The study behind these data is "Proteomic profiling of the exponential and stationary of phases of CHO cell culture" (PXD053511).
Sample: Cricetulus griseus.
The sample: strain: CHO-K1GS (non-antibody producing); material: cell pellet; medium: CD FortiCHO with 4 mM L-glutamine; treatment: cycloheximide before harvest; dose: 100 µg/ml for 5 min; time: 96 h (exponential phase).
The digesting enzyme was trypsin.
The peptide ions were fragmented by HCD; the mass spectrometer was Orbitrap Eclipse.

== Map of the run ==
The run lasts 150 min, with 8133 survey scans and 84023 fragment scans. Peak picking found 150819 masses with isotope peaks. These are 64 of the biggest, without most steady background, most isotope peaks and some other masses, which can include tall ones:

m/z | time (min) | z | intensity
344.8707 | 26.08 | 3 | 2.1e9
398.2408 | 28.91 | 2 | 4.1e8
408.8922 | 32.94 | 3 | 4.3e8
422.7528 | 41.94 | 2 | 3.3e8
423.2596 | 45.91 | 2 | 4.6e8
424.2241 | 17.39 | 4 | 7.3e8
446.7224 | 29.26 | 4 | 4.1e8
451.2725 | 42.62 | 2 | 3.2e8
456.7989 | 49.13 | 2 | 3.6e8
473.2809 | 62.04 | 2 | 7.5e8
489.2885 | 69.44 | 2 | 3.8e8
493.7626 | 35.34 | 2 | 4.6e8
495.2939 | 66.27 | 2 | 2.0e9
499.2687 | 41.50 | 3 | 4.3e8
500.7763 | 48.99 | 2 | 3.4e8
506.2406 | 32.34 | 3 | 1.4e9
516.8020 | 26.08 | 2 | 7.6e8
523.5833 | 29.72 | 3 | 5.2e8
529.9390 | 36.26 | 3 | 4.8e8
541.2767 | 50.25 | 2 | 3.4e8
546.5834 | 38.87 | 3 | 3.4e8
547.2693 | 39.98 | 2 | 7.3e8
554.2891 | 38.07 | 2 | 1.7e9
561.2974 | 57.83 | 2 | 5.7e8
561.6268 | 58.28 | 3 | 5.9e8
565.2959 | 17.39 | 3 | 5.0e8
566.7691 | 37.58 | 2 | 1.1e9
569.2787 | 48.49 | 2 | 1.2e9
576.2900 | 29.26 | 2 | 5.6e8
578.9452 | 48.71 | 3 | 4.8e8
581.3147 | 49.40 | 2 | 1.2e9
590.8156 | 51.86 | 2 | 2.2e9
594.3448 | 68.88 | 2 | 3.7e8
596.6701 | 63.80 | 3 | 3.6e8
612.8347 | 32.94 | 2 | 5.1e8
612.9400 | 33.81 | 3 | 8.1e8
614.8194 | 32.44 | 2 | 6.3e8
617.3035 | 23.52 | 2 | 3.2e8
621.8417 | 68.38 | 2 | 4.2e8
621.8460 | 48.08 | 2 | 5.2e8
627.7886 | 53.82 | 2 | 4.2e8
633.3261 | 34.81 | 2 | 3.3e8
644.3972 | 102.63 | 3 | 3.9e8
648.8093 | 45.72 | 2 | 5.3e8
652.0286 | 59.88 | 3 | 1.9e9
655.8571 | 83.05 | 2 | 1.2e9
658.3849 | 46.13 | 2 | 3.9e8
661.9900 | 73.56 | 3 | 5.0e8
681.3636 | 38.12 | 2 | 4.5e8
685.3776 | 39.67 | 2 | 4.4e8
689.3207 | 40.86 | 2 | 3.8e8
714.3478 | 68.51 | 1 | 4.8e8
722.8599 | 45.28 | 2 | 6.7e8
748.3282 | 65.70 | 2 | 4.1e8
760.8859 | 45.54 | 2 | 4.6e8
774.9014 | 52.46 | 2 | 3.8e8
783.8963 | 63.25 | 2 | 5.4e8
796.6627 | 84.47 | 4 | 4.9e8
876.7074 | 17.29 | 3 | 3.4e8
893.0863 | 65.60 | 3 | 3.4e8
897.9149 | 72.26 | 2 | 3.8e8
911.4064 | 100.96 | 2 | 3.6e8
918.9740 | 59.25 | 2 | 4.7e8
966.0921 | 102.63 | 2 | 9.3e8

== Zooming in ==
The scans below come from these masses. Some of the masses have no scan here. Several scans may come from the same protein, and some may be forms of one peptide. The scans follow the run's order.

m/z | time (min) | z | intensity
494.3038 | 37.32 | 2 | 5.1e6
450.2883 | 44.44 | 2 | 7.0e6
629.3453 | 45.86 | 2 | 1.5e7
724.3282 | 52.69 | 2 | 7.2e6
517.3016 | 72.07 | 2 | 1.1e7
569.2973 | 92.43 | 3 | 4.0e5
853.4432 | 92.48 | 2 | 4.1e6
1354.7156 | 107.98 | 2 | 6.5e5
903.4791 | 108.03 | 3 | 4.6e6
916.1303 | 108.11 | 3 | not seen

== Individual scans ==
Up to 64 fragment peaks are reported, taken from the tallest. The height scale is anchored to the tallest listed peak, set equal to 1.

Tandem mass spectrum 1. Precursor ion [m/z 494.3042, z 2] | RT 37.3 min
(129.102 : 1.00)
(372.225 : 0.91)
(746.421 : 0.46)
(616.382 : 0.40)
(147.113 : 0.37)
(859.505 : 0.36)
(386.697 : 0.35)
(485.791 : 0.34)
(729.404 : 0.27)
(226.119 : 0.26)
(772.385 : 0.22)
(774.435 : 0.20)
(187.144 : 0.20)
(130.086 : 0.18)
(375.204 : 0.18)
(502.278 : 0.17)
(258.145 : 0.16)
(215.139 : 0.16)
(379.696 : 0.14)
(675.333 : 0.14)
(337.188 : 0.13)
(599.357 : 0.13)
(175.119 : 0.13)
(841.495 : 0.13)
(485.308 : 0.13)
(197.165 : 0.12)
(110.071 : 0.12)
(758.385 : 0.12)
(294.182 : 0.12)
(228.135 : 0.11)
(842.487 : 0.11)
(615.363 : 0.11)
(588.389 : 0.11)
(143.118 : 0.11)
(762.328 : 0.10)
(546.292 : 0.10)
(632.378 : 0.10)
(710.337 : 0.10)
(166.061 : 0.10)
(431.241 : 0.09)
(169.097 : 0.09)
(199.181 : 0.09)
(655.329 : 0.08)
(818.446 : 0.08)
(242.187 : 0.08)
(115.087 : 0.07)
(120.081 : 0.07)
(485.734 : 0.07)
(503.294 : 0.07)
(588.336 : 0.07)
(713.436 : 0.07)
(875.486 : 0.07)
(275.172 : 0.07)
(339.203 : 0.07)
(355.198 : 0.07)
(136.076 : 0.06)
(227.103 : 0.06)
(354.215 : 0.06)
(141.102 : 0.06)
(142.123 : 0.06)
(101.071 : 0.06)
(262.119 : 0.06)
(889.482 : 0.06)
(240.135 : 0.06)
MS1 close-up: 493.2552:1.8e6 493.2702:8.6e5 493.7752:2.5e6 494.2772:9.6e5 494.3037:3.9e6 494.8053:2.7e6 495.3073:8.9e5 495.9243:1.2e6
Best hit: KLNFLPQK (99%)
From: Ribosome biogenesis protein BOP1 (Bop1, G3HWM5)
Explained peaks:
(129.102 : 1.00) y1-H2O+
(372.225 : 0.91) y3+
(746.421 : 0.46) y6+
(616.382 : 0.40) b5+
(147.113 : 0.37) y1+
(859.505 : 0.36) y7+
(386.697 : 0.35) ?
(485.791 : 0.34) precursor-NH3++
(729.404 : 0.27) ?
(226.119 : 0.26) int. PQ
(772.385 : 0.22) ?
(774.435 : 0.20) ?
(187.144 : 0.20) ?
(130.086 : 0.18) y1-NH3+
(375.204 : 0.18) int. LNF
(502.278 : 0.17) ?
(258.145 : 0.16) y2-NH3+
(215.139 : 0.16) ?
(379.696 : 0.14) ?
(675.333 : 0.14) ?
(337.188 : 0.13) ?
(599.357 : 0.13) b5-NH3+
(175.119 : 0.13) ?
(841.495 : 0.13) b7+
(485.308 : 0.13) y4+
(197.165 : 0.12) ?
(110.071 : 0.12) ?
(758.385 : 0.12) ?
(294.182 : 0.12) ?
(228.135 : 0.11) int. LN
(842.487 : 0.11) y7-NH3+
(615.363 : 0.11) ?
(588.389 : 0.11) a5+
(143.118 : 0.11) ?
(762.328 : 0.10) ?
(546.292 : 0.10) ?
(632.378 : 0.10) y5+
(710.337 : 0.10) ?
(166.061 : 0.10) ?
(431.241 : 0.09) ?
(169.097 : 0.09) ?
(199.181 : 0.09) ?
(655.329 : 0.08) ?
(818.446 : 0.08) ?
(242.187 : 0.08) b2+
(115.087 : 0.07) ?
(120.081 : 0.07) imm. F
(485.734 : 0.07) ?
(503.294 : 0.07) b4+
(588.336 : 0.07) ?
(713.436 : 0.07) b6+
(875.486 : 0.07) ?
(275.172 : 0.07) y2+
(339.203 : 0.07) b3-NH3+
(355.198 : 0.07) y3-NH3+
(136.076 : 0.06) ?
(227.103 : 0.06) ?
(354.215 : 0.06) y3-H2O+
(141.102 : 0.06) ?
(142.123 : 0.06) ?
(101.071 : 0.06) imm. Q
(262.119 : 0.06) int. NF
(889.482 : 0.06) ?
(240.135 : 0.06) ?
Likely also present: SGLNIAHFK, 2+, precursor 493.78. Ions: y2+ 294.182, y3+ 431.241, y4+ 502.278, y5+ 615.363, y6+ 729.404

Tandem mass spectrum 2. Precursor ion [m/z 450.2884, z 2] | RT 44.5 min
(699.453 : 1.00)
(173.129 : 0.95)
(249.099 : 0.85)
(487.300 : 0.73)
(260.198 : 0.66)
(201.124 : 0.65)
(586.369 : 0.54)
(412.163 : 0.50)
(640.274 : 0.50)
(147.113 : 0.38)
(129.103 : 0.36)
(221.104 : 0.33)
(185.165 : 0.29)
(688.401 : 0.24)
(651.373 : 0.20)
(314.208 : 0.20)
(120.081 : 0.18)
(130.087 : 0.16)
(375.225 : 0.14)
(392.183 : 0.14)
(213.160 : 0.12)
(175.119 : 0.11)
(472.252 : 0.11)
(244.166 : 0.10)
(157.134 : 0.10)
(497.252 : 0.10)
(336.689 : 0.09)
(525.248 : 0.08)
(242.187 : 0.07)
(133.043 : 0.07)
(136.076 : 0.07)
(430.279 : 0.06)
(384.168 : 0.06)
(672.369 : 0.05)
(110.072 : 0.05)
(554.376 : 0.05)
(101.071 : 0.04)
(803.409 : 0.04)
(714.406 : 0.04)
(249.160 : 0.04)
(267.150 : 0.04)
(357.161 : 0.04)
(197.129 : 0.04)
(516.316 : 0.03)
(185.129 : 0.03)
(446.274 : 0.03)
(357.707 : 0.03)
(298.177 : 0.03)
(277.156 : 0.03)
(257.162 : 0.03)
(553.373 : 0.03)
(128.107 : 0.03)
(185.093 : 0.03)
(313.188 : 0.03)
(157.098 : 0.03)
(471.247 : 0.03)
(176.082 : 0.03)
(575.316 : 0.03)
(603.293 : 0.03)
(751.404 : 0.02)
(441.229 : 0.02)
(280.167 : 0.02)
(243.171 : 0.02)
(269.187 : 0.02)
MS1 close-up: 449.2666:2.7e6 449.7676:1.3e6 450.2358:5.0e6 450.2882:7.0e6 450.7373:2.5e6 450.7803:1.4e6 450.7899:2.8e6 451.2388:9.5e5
Best hit: TVLVGGVVR (99%)
From: Ribosome biogenesis protein BOP1 (Bop1, G3HWM5)
Explained peaks:
(699.453 : 1.00) y7+
(173.129 : 0.95) a2+
(249.099 : 0.85) ?
(487.300 : 0.73) y5+
(260.198 : 0.66) ?
(201.124 : 0.65) b2+
(586.369 : 0.54) y6+
(412.163 : 0.50) ?
(640.274 : 0.50) ?
(147.113 : 0.38) ?
(129.103 : 0.36) ?
(221.104 : 0.33) ?
(185.165 : 0.29) ?
(688.401 : 0.24) ?
(651.373 : 0.20) ?
(314.208 : 0.20) b3+
(120.081 : 0.18) ?
(130.087 : 0.16) ?
(375.225 : 0.14) ?
(392.183 : 0.14) ?
(213.160 : 0.12) ?
(175.119 : 0.11) y1+
(472.252 : 0.11) ?
(244.166 : 0.10) ?
(157.134 : 0.10) ?
(497.252 : 0.10) ?
(336.689 : 0.09) ?
(525.248 : 0.08) ?
(242.187 : 0.07) ?
(133.043 : 0.07) ?
(136.076 : 0.07) ?
(430.279 : 0.06) y4+
(384.168 : 0.06) ?
(672.369 : 0.05) ?
(110.072 : 0.05) ?
(554.376 : 0.05) ?
(101.071 : 0.04) ?
(803.409 : 0.04) ?
(714.406 : 0.04) ?
(249.160 : 0.04) ?
(267.150 : 0.04) ?
(357.161 : 0.04) ?
(197.129 : 0.04) ?
(516.316 : 0.03) ?
(185.129 : 0.03) ?
(446.274 : 0.03) ?
(357.707 : 0.03) ?
(298.177 : 0.03) ?
(277.156 : 0.03) ?
(257.162 : 0.03) y2-NH3+
(553.373 : 0.03) ?
(128.107 : 0.03) ?
(185.093 : 0.03) ?
(313.188 : 0.03) int. VGGV
(157.098 : 0.03) ?
(471.247 : 0.03) ?
(176.082 : 0.03) ?
(575.316 : 0.03) ?
(603.293 : 0.03) ?
(751.404 : 0.02) ?
(441.229 : 0.02) ?
(280.167 : 0.02) ?
(243.171 : 0.02) ?
(269.187 : 0.02) ?

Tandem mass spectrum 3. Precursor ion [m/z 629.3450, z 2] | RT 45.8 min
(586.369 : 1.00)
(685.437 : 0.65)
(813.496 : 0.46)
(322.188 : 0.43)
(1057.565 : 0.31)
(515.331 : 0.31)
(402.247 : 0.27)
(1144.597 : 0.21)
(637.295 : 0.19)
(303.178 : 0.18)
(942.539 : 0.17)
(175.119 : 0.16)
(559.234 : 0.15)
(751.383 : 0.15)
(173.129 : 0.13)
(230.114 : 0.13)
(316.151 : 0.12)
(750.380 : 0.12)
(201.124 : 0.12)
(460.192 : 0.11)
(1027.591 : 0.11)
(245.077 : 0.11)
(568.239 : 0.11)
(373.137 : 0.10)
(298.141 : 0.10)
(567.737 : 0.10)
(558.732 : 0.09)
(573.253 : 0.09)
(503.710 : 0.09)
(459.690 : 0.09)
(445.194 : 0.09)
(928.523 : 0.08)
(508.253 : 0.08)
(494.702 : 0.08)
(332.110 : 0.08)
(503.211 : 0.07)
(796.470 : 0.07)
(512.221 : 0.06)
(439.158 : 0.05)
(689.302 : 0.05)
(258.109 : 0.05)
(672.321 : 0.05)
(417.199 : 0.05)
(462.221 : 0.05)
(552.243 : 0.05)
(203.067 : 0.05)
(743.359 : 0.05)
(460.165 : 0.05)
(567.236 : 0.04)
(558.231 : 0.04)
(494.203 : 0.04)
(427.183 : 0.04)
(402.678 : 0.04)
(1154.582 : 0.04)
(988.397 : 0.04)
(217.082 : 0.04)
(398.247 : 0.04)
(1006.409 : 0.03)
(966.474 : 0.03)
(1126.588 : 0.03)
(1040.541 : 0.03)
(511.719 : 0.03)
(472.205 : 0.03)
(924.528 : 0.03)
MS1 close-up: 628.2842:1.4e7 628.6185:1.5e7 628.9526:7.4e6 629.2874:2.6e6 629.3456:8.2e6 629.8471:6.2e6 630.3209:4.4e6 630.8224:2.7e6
Best hit: LSDEQVALVQR (99%)
From: Ribosome biogenesis protein BOP1 (Bop1, G3HWM5)
Explained peaks:
(586.369 : 1.00) y5+
(685.437 : 0.65) y6+
(813.496 : 0.46) y7+
(322.188 : 0.43) ?
(1057.565 : 0.31) y9+
(515.331 : 0.31) y4+
(402.247 : 0.27) y3+
(1144.597 : 0.21) y10+
(637.295 : 0.19) ?
(303.178 : 0.18) y2+
(942.539 : 0.17) y8+
(175.119 : 0.16) y1+
(559.234 : 0.15) ?
(751.383 : 0.15) ?
(173.129 : 0.13) a2+
(230.114 : 0.13) int. EQ-CO
(316.151 : 0.12) b3+
(750.380 : 0.12) ?
(201.124 : 0.12) b2+
(460.192 : 0.11) ?
(1027.591 : 0.11) ?
(245.077 : 0.11) int. DE
(568.239 : 0.11) ?
(373.137 : 0.10) int. DEQ
(298.141 : 0.10) b3-H2O+
(567.737 : 0.10) ?
(558.732 : 0.09) ?
(573.253 : 0.09) b5+
(503.710 : 0.09) ?
(459.690 : 0.09) ?
(445.194 : 0.09) b4+
(928.523 : 0.08) ?
(508.253 : 0.08) ?
(494.702 : 0.08) ?
(332.110 : 0.08) int. SDE
(503.211 : 0.07) ?
(796.470 : 0.07) y7-NH3+
(512.221 : 0.06) ?
(439.158 : 0.05) ?
(689.302 : 0.05) ?
(258.109 : 0.05) int. EQ
(672.321 : 0.05) b6+
(417.199 : 0.05) a4+
(462.221 : 0.05) ?
(552.243 : 0.05) ?
(203.067 : 0.05) int. SD
(743.359 : 0.05) b7+
(460.165 : 0.05) ?
(567.236 : 0.04) ?
(558.231 : 0.04) ?
(494.203 : 0.04) ?
(427.183 : 0.04) b4-H2O+
(402.678 : 0.04) ?
(1154.582 : 0.04) ?
(988.397 : 0.04) ?
(217.082 : 0.04) int. DE-CO
(398.247 : 0.04) ?
(1006.409 : 0.03) ?
(966.474 : 0.03) ?
(1126.588 : 0.03) y10-H2O+
(1040.541 : 0.03) y9-NH3+
(511.719 : 0.03) ?
(472.205 : 0.03) int. DEQV
(924.528 : 0.03) y8-H2O+

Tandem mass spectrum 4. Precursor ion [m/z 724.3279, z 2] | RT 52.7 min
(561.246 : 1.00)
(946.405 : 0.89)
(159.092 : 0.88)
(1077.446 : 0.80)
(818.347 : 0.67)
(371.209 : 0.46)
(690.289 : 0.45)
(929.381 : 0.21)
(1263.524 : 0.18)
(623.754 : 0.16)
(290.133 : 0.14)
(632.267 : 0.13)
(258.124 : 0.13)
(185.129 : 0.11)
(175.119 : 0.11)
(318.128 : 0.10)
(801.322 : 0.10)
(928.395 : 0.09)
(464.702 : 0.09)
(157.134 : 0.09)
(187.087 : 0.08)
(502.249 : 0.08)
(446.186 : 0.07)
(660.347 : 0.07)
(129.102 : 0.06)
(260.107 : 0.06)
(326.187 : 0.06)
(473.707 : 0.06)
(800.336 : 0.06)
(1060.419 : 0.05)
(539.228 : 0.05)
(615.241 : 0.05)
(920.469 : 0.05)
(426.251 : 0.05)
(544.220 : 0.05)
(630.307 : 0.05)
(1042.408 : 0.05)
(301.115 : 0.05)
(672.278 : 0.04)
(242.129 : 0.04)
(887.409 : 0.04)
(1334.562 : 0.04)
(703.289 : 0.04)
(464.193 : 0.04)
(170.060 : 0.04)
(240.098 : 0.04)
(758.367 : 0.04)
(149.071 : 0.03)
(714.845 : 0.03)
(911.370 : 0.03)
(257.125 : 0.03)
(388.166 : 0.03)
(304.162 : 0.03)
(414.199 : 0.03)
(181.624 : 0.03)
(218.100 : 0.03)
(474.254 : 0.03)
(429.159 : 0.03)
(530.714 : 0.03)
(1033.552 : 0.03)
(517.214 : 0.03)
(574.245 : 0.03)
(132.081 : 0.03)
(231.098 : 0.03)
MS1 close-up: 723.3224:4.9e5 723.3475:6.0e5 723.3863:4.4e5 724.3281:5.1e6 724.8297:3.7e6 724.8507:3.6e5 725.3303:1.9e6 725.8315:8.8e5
Best hit: LAWMQQEPC(cam)ER (99%)
From: Ribosome biogenesis protein BOP1 (Bop1, G3HWM5)
Explained peaks:
(561.246 : 1.00) y4+
(946.405 : 0.89) y7+
(159.092 : 0.88) imm. W
(1077.446 : 0.80) y8+
(818.347 : 0.67) y6+
(371.209 : 0.46) b3+
(690.289 : 0.45) y5+
(929.381 : 0.21) y7-NH3+
(1263.524 : 0.18) y9+
(623.754 : 0.16) y9-NH3++
(290.133 : 0.14) int. WM-CO
(632.267 : 0.13) y9++
(258.124 : 0.13) int. AW
(185.129 : 0.11) b2+
(175.119 : 0.11) y1+
(318.128 : 0.10) int. WM
(801.322 : 0.10) y6-NH3+
(928.395 : 0.09) y7-H2O+
(464.702 : 0.09) y7-H2O++
(157.134 : 0.09) a2+
(187.087 : 0.08) ?
(502.249 : 0.08) b4+
(446.186 : 0.07) y3-H2O+
(660.347 : 0.07) ?
(129.102 : 0.06) ?
(260.107 : 0.06) int. MQ
(326.187 : 0.06) ?
(473.707 : 0.06) y7++
(800.336 : 0.06) y6-H2O+
(1060.419 : 0.05) y8-NH3+
(539.228 : 0.05) y8++
(615.241 : 0.05) ?
(920.469 : 0.05) ?
(426.251 : 0.05) ?
(544.220 : 0.05) y4-NH3+
(630.307 : 0.05) b5+
(1042.408 : 0.05) ?
(301.115 : 0.05) ?
(672.278 : 0.04) y5-H2O+
(242.129 : 0.04) ?
(887.409 : 0.04) b7+
(1334.562 : 0.04) y10+
(703.289 : 0.04) ?
(464.193 : 0.04) y3+
(170.060 : 0.04) ?
(240.098 : 0.04) ?
(758.367 : 0.04) b6+
(149.071 : 0.03) ?
(714.845 : 0.03) ?
(911.370 : 0.03) ?
(257.125 : 0.03) int. QQ
(388.166 : 0.03) int. MQQ
(304.162 : 0.03) y2+
(414.199 : 0.03) ?
(181.624 : 0.03) ?
(218.100 : 0.03) ?
(474.254 : 0.03) a4+
(429.159 : 0.03) ?
(530.714 : 0.03) y8-NH3++
(1033.552 : 0.03) ?
(517.214 : 0.03) ?
(574.245 : 0.03) int. WMQQ
(132.081 : 0.03) ?
(231.098 : 0.03) ?

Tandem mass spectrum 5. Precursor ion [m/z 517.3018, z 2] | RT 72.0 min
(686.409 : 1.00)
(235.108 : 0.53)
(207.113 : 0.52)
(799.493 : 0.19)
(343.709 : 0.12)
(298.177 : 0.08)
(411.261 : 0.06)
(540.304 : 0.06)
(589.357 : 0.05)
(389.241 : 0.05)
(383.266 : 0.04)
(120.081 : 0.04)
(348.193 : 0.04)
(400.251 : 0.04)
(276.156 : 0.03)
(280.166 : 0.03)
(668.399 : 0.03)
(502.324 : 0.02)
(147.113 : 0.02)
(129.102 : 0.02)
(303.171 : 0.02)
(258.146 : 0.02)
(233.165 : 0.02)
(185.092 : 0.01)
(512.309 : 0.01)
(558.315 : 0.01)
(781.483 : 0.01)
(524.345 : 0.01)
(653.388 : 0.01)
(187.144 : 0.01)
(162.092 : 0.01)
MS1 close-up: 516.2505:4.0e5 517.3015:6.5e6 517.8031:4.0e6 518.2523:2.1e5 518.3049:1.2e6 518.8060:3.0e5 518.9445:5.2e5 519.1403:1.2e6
Best hit: SFIPSLIEK (99%)
From: Ribosome biogenesis protein BOP1 (Bop1, G3HWM5)
Explained peaks:
(686.409 : 1.00) y6+
(235.108 : 0.53) b2+
(207.113 : 0.52) a2+
(799.493 : 0.19) y7+
(343.709 : 0.12) y6++
(298.177 : 0.08) int. IPS
(411.261 : 0.06) int. IPSL
(540.304 : 0.06) int. PSLIE
(589.357 : 0.05) y5+
(389.241 : 0.05) y3+
(383.266 : 0.04) ?
(120.081 : 0.04) imm. F
(348.193 : 0.04) b3+
(400.251 : 0.04) y7++
(276.156 : 0.03) y2+
(280.166 : 0.03) int. IPS-H2O
(668.399 : 0.03) y6-H2O+
(502.324 : 0.02) y4+
(147.113 : 0.02) y1+
(129.102 : 0.02) y1-H2O+
(303.171 : 0.02) ?
(258.146 : 0.02) y2-H2O+
(233.165 : 0.02) ?
(185.092 : 0.01) int. PS
(512.309 : 0.01) ?
(558.315 : 0.01) ?
(781.483 : 0.01) y7-H2O+
(524.345 : 0.01) ?
(653.388 : 0.01) ?
(187.144 : 0.01) ?
(162.092 : 0.01) ?

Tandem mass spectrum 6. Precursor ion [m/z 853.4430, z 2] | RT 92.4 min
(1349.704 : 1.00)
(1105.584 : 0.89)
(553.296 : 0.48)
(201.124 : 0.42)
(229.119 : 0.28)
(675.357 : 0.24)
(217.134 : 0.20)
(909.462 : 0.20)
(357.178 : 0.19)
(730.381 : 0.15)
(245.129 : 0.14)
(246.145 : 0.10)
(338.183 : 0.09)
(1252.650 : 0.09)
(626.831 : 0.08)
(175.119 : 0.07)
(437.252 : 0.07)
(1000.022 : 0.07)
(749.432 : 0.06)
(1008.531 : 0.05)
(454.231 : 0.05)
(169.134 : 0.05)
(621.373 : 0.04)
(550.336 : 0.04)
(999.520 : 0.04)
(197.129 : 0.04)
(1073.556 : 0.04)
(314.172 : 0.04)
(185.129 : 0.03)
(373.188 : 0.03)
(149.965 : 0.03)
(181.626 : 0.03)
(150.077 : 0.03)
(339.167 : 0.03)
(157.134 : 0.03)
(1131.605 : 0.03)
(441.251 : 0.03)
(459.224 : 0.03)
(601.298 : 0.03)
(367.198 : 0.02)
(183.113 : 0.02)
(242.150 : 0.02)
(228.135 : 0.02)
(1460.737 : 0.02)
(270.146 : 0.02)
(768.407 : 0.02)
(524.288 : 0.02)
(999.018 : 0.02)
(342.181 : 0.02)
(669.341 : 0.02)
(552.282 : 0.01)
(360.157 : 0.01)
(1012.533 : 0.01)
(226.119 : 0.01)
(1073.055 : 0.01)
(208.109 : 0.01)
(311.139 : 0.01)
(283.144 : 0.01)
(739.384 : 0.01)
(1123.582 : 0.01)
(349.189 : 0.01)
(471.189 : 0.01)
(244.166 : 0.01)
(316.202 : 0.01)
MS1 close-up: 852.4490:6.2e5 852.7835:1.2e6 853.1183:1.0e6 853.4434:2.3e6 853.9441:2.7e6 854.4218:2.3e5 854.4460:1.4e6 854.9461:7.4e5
Best hit: DLQPFPVC(cam)QALVYR (99%)
From: Ribosome biogenesis protein BOP1 (Bop1, G3HWM5)
Explained peaks:
(1349.704 : 1.00) y11+
(1105.584 : 0.89) y9+
(553.296 : 0.48) y9++
(201.124 : 0.42) a2+
(229.119 : 0.28) b2+
(675.357 : 0.24) y11++
(217.134 : 0.20) int. PF-CO
(909.462 : 0.20) y7+
(357.178 : 0.19) b3+
(730.381 : 0.15) ?
(245.129 : 0.14) int. PF
(246.145 : 0.10) ?
(338.183 : 0.09) y2+
(1252.650 : 0.09) y10+
(626.831 : 0.08) y10++
(175.119 : 0.07) y1+
(437.252 : 0.07) y3+
(1000.022 : 0.07) ?
(749.432 : 0.06) y6+
(1008.531 : 0.05) y8+
(454.231 : 0.05) b4+
(169.134 : 0.05) int. PV-CO
(621.373 : 0.04) y5+
(550.336 : 0.04) y4+
(999.520 : 0.04) ?
(197.129 : 0.04) int. PV
(1073.556 : 0.04) ?
(314.172 : 0.04) ?
(185.129 : 0.03) int. AL
(373.188 : 0.03) int. QPF
(149.965 : 0.03) ?
(181.626 : 0.03) ?
(150.077 : 0.03) ?
(339.167 : 0.03) b3-H2O+
(157.134 : 0.03) int. AL-CO
(1131.605 : 0.03) ?
(441.251 : 0.03) int. PFPV
(459.224 : 0.03) ?
(601.298 : 0.03) b5+
(367.198 : 0.02) ?
(183.113 : 0.02) ?
(242.150 : 0.02) int. LQ
(228.135 : 0.02) ?
(1460.737 : 0.02) y12-NH3+
(270.146 : 0.02) ?
(768.407 : 0.02) ?
(524.288 : 0.02) ?
(999.018 : 0.02) ?
(342.181 : 0.02) int. PFP
(669.341 : 0.02) int. PVC(cam)QAL
(552.282 : 0.01) ?
(360.157 : 0.01) ?
(1012.533 : 0.01) ?
(226.119 : 0.01) int. QP
(1073.055 : 0.01) ?
(208.109 : 0.01) ?
(311.139 : 0.01) ?
(283.144 : 0.01) ?
(739.384 : 0.01) y12++
(1123.582 : 0.01) ?
(349.189 : 0.01) ?
(471.189 : 0.01) ?
(244.166 : 0.01) ?
(316.202 : 0.01) ?

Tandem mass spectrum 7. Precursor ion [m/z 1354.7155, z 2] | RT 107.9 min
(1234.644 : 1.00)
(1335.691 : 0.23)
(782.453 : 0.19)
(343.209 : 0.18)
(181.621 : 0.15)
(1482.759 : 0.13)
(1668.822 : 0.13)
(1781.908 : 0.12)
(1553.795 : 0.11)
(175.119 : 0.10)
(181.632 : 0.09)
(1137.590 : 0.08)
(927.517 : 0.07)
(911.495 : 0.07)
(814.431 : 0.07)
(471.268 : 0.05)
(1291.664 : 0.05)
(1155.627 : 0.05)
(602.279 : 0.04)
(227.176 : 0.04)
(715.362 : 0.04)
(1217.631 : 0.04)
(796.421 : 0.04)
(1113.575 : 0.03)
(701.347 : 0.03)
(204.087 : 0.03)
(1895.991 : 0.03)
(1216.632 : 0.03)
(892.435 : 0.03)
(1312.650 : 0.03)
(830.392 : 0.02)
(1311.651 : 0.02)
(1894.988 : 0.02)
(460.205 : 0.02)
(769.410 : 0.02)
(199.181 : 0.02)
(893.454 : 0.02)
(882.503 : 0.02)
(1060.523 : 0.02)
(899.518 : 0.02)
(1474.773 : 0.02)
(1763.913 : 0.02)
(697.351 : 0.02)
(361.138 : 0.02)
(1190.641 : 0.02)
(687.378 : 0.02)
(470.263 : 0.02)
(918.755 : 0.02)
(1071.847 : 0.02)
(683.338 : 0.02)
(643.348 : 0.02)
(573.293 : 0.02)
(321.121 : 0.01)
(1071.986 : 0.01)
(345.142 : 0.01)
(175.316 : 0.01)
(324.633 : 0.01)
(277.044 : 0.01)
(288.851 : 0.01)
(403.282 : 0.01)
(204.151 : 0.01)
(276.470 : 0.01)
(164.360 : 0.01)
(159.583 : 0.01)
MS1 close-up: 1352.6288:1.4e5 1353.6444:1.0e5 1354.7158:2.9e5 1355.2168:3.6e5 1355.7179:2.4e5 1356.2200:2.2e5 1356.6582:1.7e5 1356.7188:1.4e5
Best hit: LLVGSTDQLLDAFTPPEEPTLQPAR (99%)
From: Ribosome biogenesis protein BOP1 (Bop1, G3HWM5)
Explained peaks:
(1234.644 : 1.00) y11+
(1335.691 : 0.23) y12+
(782.453 : 0.19) y7+
(343.209 : 0.18) y3+
(181.621 : 0.15) ?
(1482.759 : 0.13) y13+
(1668.822 : 0.13) y15+
(1781.908 : 0.12) y16+
(1553.795 : 0.11) y14+
(175.119 : 0.10) y1+
(181.632 : 0.09) ?
(1137.590 : 0.08) y10+
(927.517 : 0.07) b9+
(911.495 : 0.07) y8+
(814.431 : 0.07) b8+
(471.268 : 0.05) y4+
(1291.664 : 0.05) ?
(1155.627 : 0.05) b11+
(602.279 : 0.04) ?
(227.176 : 0.04) b2+
(715.362 : 0.04) ?
(1217.631 : 0.04) y11-H2O+ M+1
(796.421 : 0.04) b8-H2O+
(1113.575 : 0.03) ?
(701.347 : 0.03) ?
(204.087 : 0.03) ?
(1895.991 : 0.03) y17+ M+1
(1216.632 : 0.03) y11-H2O+
(892.435 : 0.03) ?
(1312.650 : 0.03) ?
(830.392 : 0.02) ?
(1311.651 : 0.02) ?
(1894.988 : 0.02) y17+
(460.205 : 0.02) ?
(769.410 : 0.02) ?
(199.181 : 0.02) a2+
(893.454 : 0.02) ?
(882.503 : 0.02) ?
(1060.523 : 0.02) ?
(899.518 : 0.02) a9+
(1474.773 : 0.02) b14+
(1763.913 : 0.02) ?
(697.351 : 0.02) ?
(361.138 : 0.02) int. GSTD
(1190.641 : 0.02) ?
(687.378 : 0.02) ?
(470.263 : 0.02) int. DQLL
(918.755 : 0.02) ?
(1071.847 : 0.02) ?
(683.338 : 0.02) ?
(643.348 : 0.02) ?
(573.293 : 0.02) ?
(321.121 : 0.01) ?
(1071.986 : 0.01) ?
(345.142 : 0.01) int. TDQ
(175.316 : 0.01) ?
(324.633 : 0.01) ?
(277.044 : 0.01) ?
(288.851 : 0.01) ?
(403.282 : 0.01) ?
(204.151 : 0.01) ?
(276.470 : 0.01) ?
(164.360 : 0.01) ?
(159.583 : 0.01) ?

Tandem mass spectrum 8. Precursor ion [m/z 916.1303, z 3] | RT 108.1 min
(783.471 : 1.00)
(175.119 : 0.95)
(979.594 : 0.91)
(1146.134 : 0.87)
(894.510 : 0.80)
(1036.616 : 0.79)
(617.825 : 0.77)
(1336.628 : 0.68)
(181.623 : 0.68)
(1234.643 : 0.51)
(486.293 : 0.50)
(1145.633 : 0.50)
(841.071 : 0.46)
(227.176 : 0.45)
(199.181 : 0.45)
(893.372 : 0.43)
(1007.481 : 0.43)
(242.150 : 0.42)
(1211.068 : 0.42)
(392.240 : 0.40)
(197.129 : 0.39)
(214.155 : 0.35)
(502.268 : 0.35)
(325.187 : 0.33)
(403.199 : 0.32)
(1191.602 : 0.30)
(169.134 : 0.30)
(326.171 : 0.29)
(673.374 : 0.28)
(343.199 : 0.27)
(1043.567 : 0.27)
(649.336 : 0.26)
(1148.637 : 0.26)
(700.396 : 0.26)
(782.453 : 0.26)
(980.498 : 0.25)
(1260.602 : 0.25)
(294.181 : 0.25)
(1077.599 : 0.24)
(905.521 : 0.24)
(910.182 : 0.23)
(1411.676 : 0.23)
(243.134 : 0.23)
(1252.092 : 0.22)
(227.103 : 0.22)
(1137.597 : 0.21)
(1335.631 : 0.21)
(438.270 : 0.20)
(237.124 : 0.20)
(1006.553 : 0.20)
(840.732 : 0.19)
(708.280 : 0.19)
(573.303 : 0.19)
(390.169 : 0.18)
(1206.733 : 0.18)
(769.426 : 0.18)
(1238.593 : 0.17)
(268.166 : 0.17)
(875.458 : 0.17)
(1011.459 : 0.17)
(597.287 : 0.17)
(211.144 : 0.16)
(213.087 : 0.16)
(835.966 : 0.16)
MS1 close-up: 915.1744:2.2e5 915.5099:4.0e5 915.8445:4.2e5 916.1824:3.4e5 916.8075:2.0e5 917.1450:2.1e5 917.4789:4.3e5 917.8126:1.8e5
Best hit: LLVGSTDQLLDAFTPPEEPTLQPAR and a potassium ion in place of a proton (+37.956 Da), position not fixed by the fragments (40%) / something else (60%)
From: Ribosome biogenesis protein BOP1 (Bop1, G3HWM5), if the peptide is right
Explained peaks:
(783.471 : 1.00) ?
(175.119 : 0.95) y1+
(979.594 : 0.91) ?
(1146.134 : 0.87) ?
(894.510 : 0.80) ?
(1036.616 : 0.79) ?
(617.825 : 0.77) y11++
(1336.628 : 0.68) ?
(181.623 : 0.68) ?
(1234.643 : 0.51) y11+
(486.293 : 0.50) ?
(1145.633 : 0.50) ?
(841.071 : 0.46) ?
(227.176 : 0.45) b2+
(199.181 : 0.45) a2+
(893.372 : 0.43) ?
(1007.481 : 0.43) ?
(242.150 : 0.42) ?
(1211.068 : 0.42) y22++
(392.240 : 0.40) ?
(197.129 : 0.39) ?
(214.155 : 0.35) ?
(502.268 : 0.35) ?
(325.187 : 0.33) ?
(403.199 : 0.32) ?
(1191.602 : 0.30) ?
(169.134 : 0.30) ?
(326.171 : 0.29) ?
(673.374 : 0.28) ?
(343.199 : 0.27) y6++
(1043.567 : 0.27) ?
(649.336 : 0.26) ?
(1148.637 : 0.26) ?
(700.396 : 0.26) ?
(782.453 : 0.26) y7+
(980.498 : 0.25) ?
(1260.602 : 0.25) y23++
(294.181 : 0.25) ?
(1077.599 : 0.24) ?
(905.521 : 0.24) ?
(910.182 : 0.23) ?
(1411.676 : 0.23) b13+
(243.134 : 0.23) ?
(1252.092 : 0.22) y23-NH3++
(227.103 : 0.22) ?
(1137.597 : 0.21) y10+
(1335.631 : 0.21) ?
(438.270 : 0.20) ?
(237.124 : 0.20) ?
(1006.553 : 0.20) ?
(840.732 : 0.19) ?
(708.280 : 0.19) ?
(573.303 : 0.19) ?
(390.169 : 0.18) ?
(1206.733 : 0.18) ?
(769.426 : 0.18) ?
(1238.593 : 0.17) ?
(268.166 : 0.17) ?
(875.458 : 0.17) ?
(1011.459 : 0.17) ?
(597.287 : 0.17) ?
(211.144 : 0.16) ?
(213.087 : 0.16) ?
(835.966 : 0.16) ?

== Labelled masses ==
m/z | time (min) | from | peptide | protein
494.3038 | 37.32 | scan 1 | KLNFLPQK | Bop1
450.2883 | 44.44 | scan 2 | TVLVGGVVR | Bop1
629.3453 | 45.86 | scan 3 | LSDEQVALVQR | Bop1
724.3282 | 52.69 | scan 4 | LAWMQQEPC(cam)ER | Bop1
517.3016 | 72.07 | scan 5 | SFIPSLIEK | Bop1
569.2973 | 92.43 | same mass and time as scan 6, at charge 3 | DLQPFPVC(cam)QALVYR | Bop1
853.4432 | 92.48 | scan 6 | DLQPFPVC(cam)QALVYR | Bop1
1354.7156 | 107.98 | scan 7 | LLVGSTDQLLDAFTPPEEPTLQPAR | Bop1
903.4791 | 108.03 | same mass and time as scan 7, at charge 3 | LLVGSTDQLLDAFTPPEEPTLQPAR | Bop1
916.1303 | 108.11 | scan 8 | LLVGSTDQLLDAFTPPEEPTLQPAR and a potassium ion in place of a proton (+37.956 Da), position not fixed by the fragments (only a guess) | Bop1, if the peptide is right

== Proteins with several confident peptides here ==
- Scans 1, 2, 3, 4, 5, 6 and 7: 7 peptides of Ribosome biogenesis protein BOP1 (Bop1, G3HWM5). These scans cover residues 182-192, 231-239, 314-332, 383-396, 436-444 and 476-500 of its 732 residues. Scan 8 may belong here too.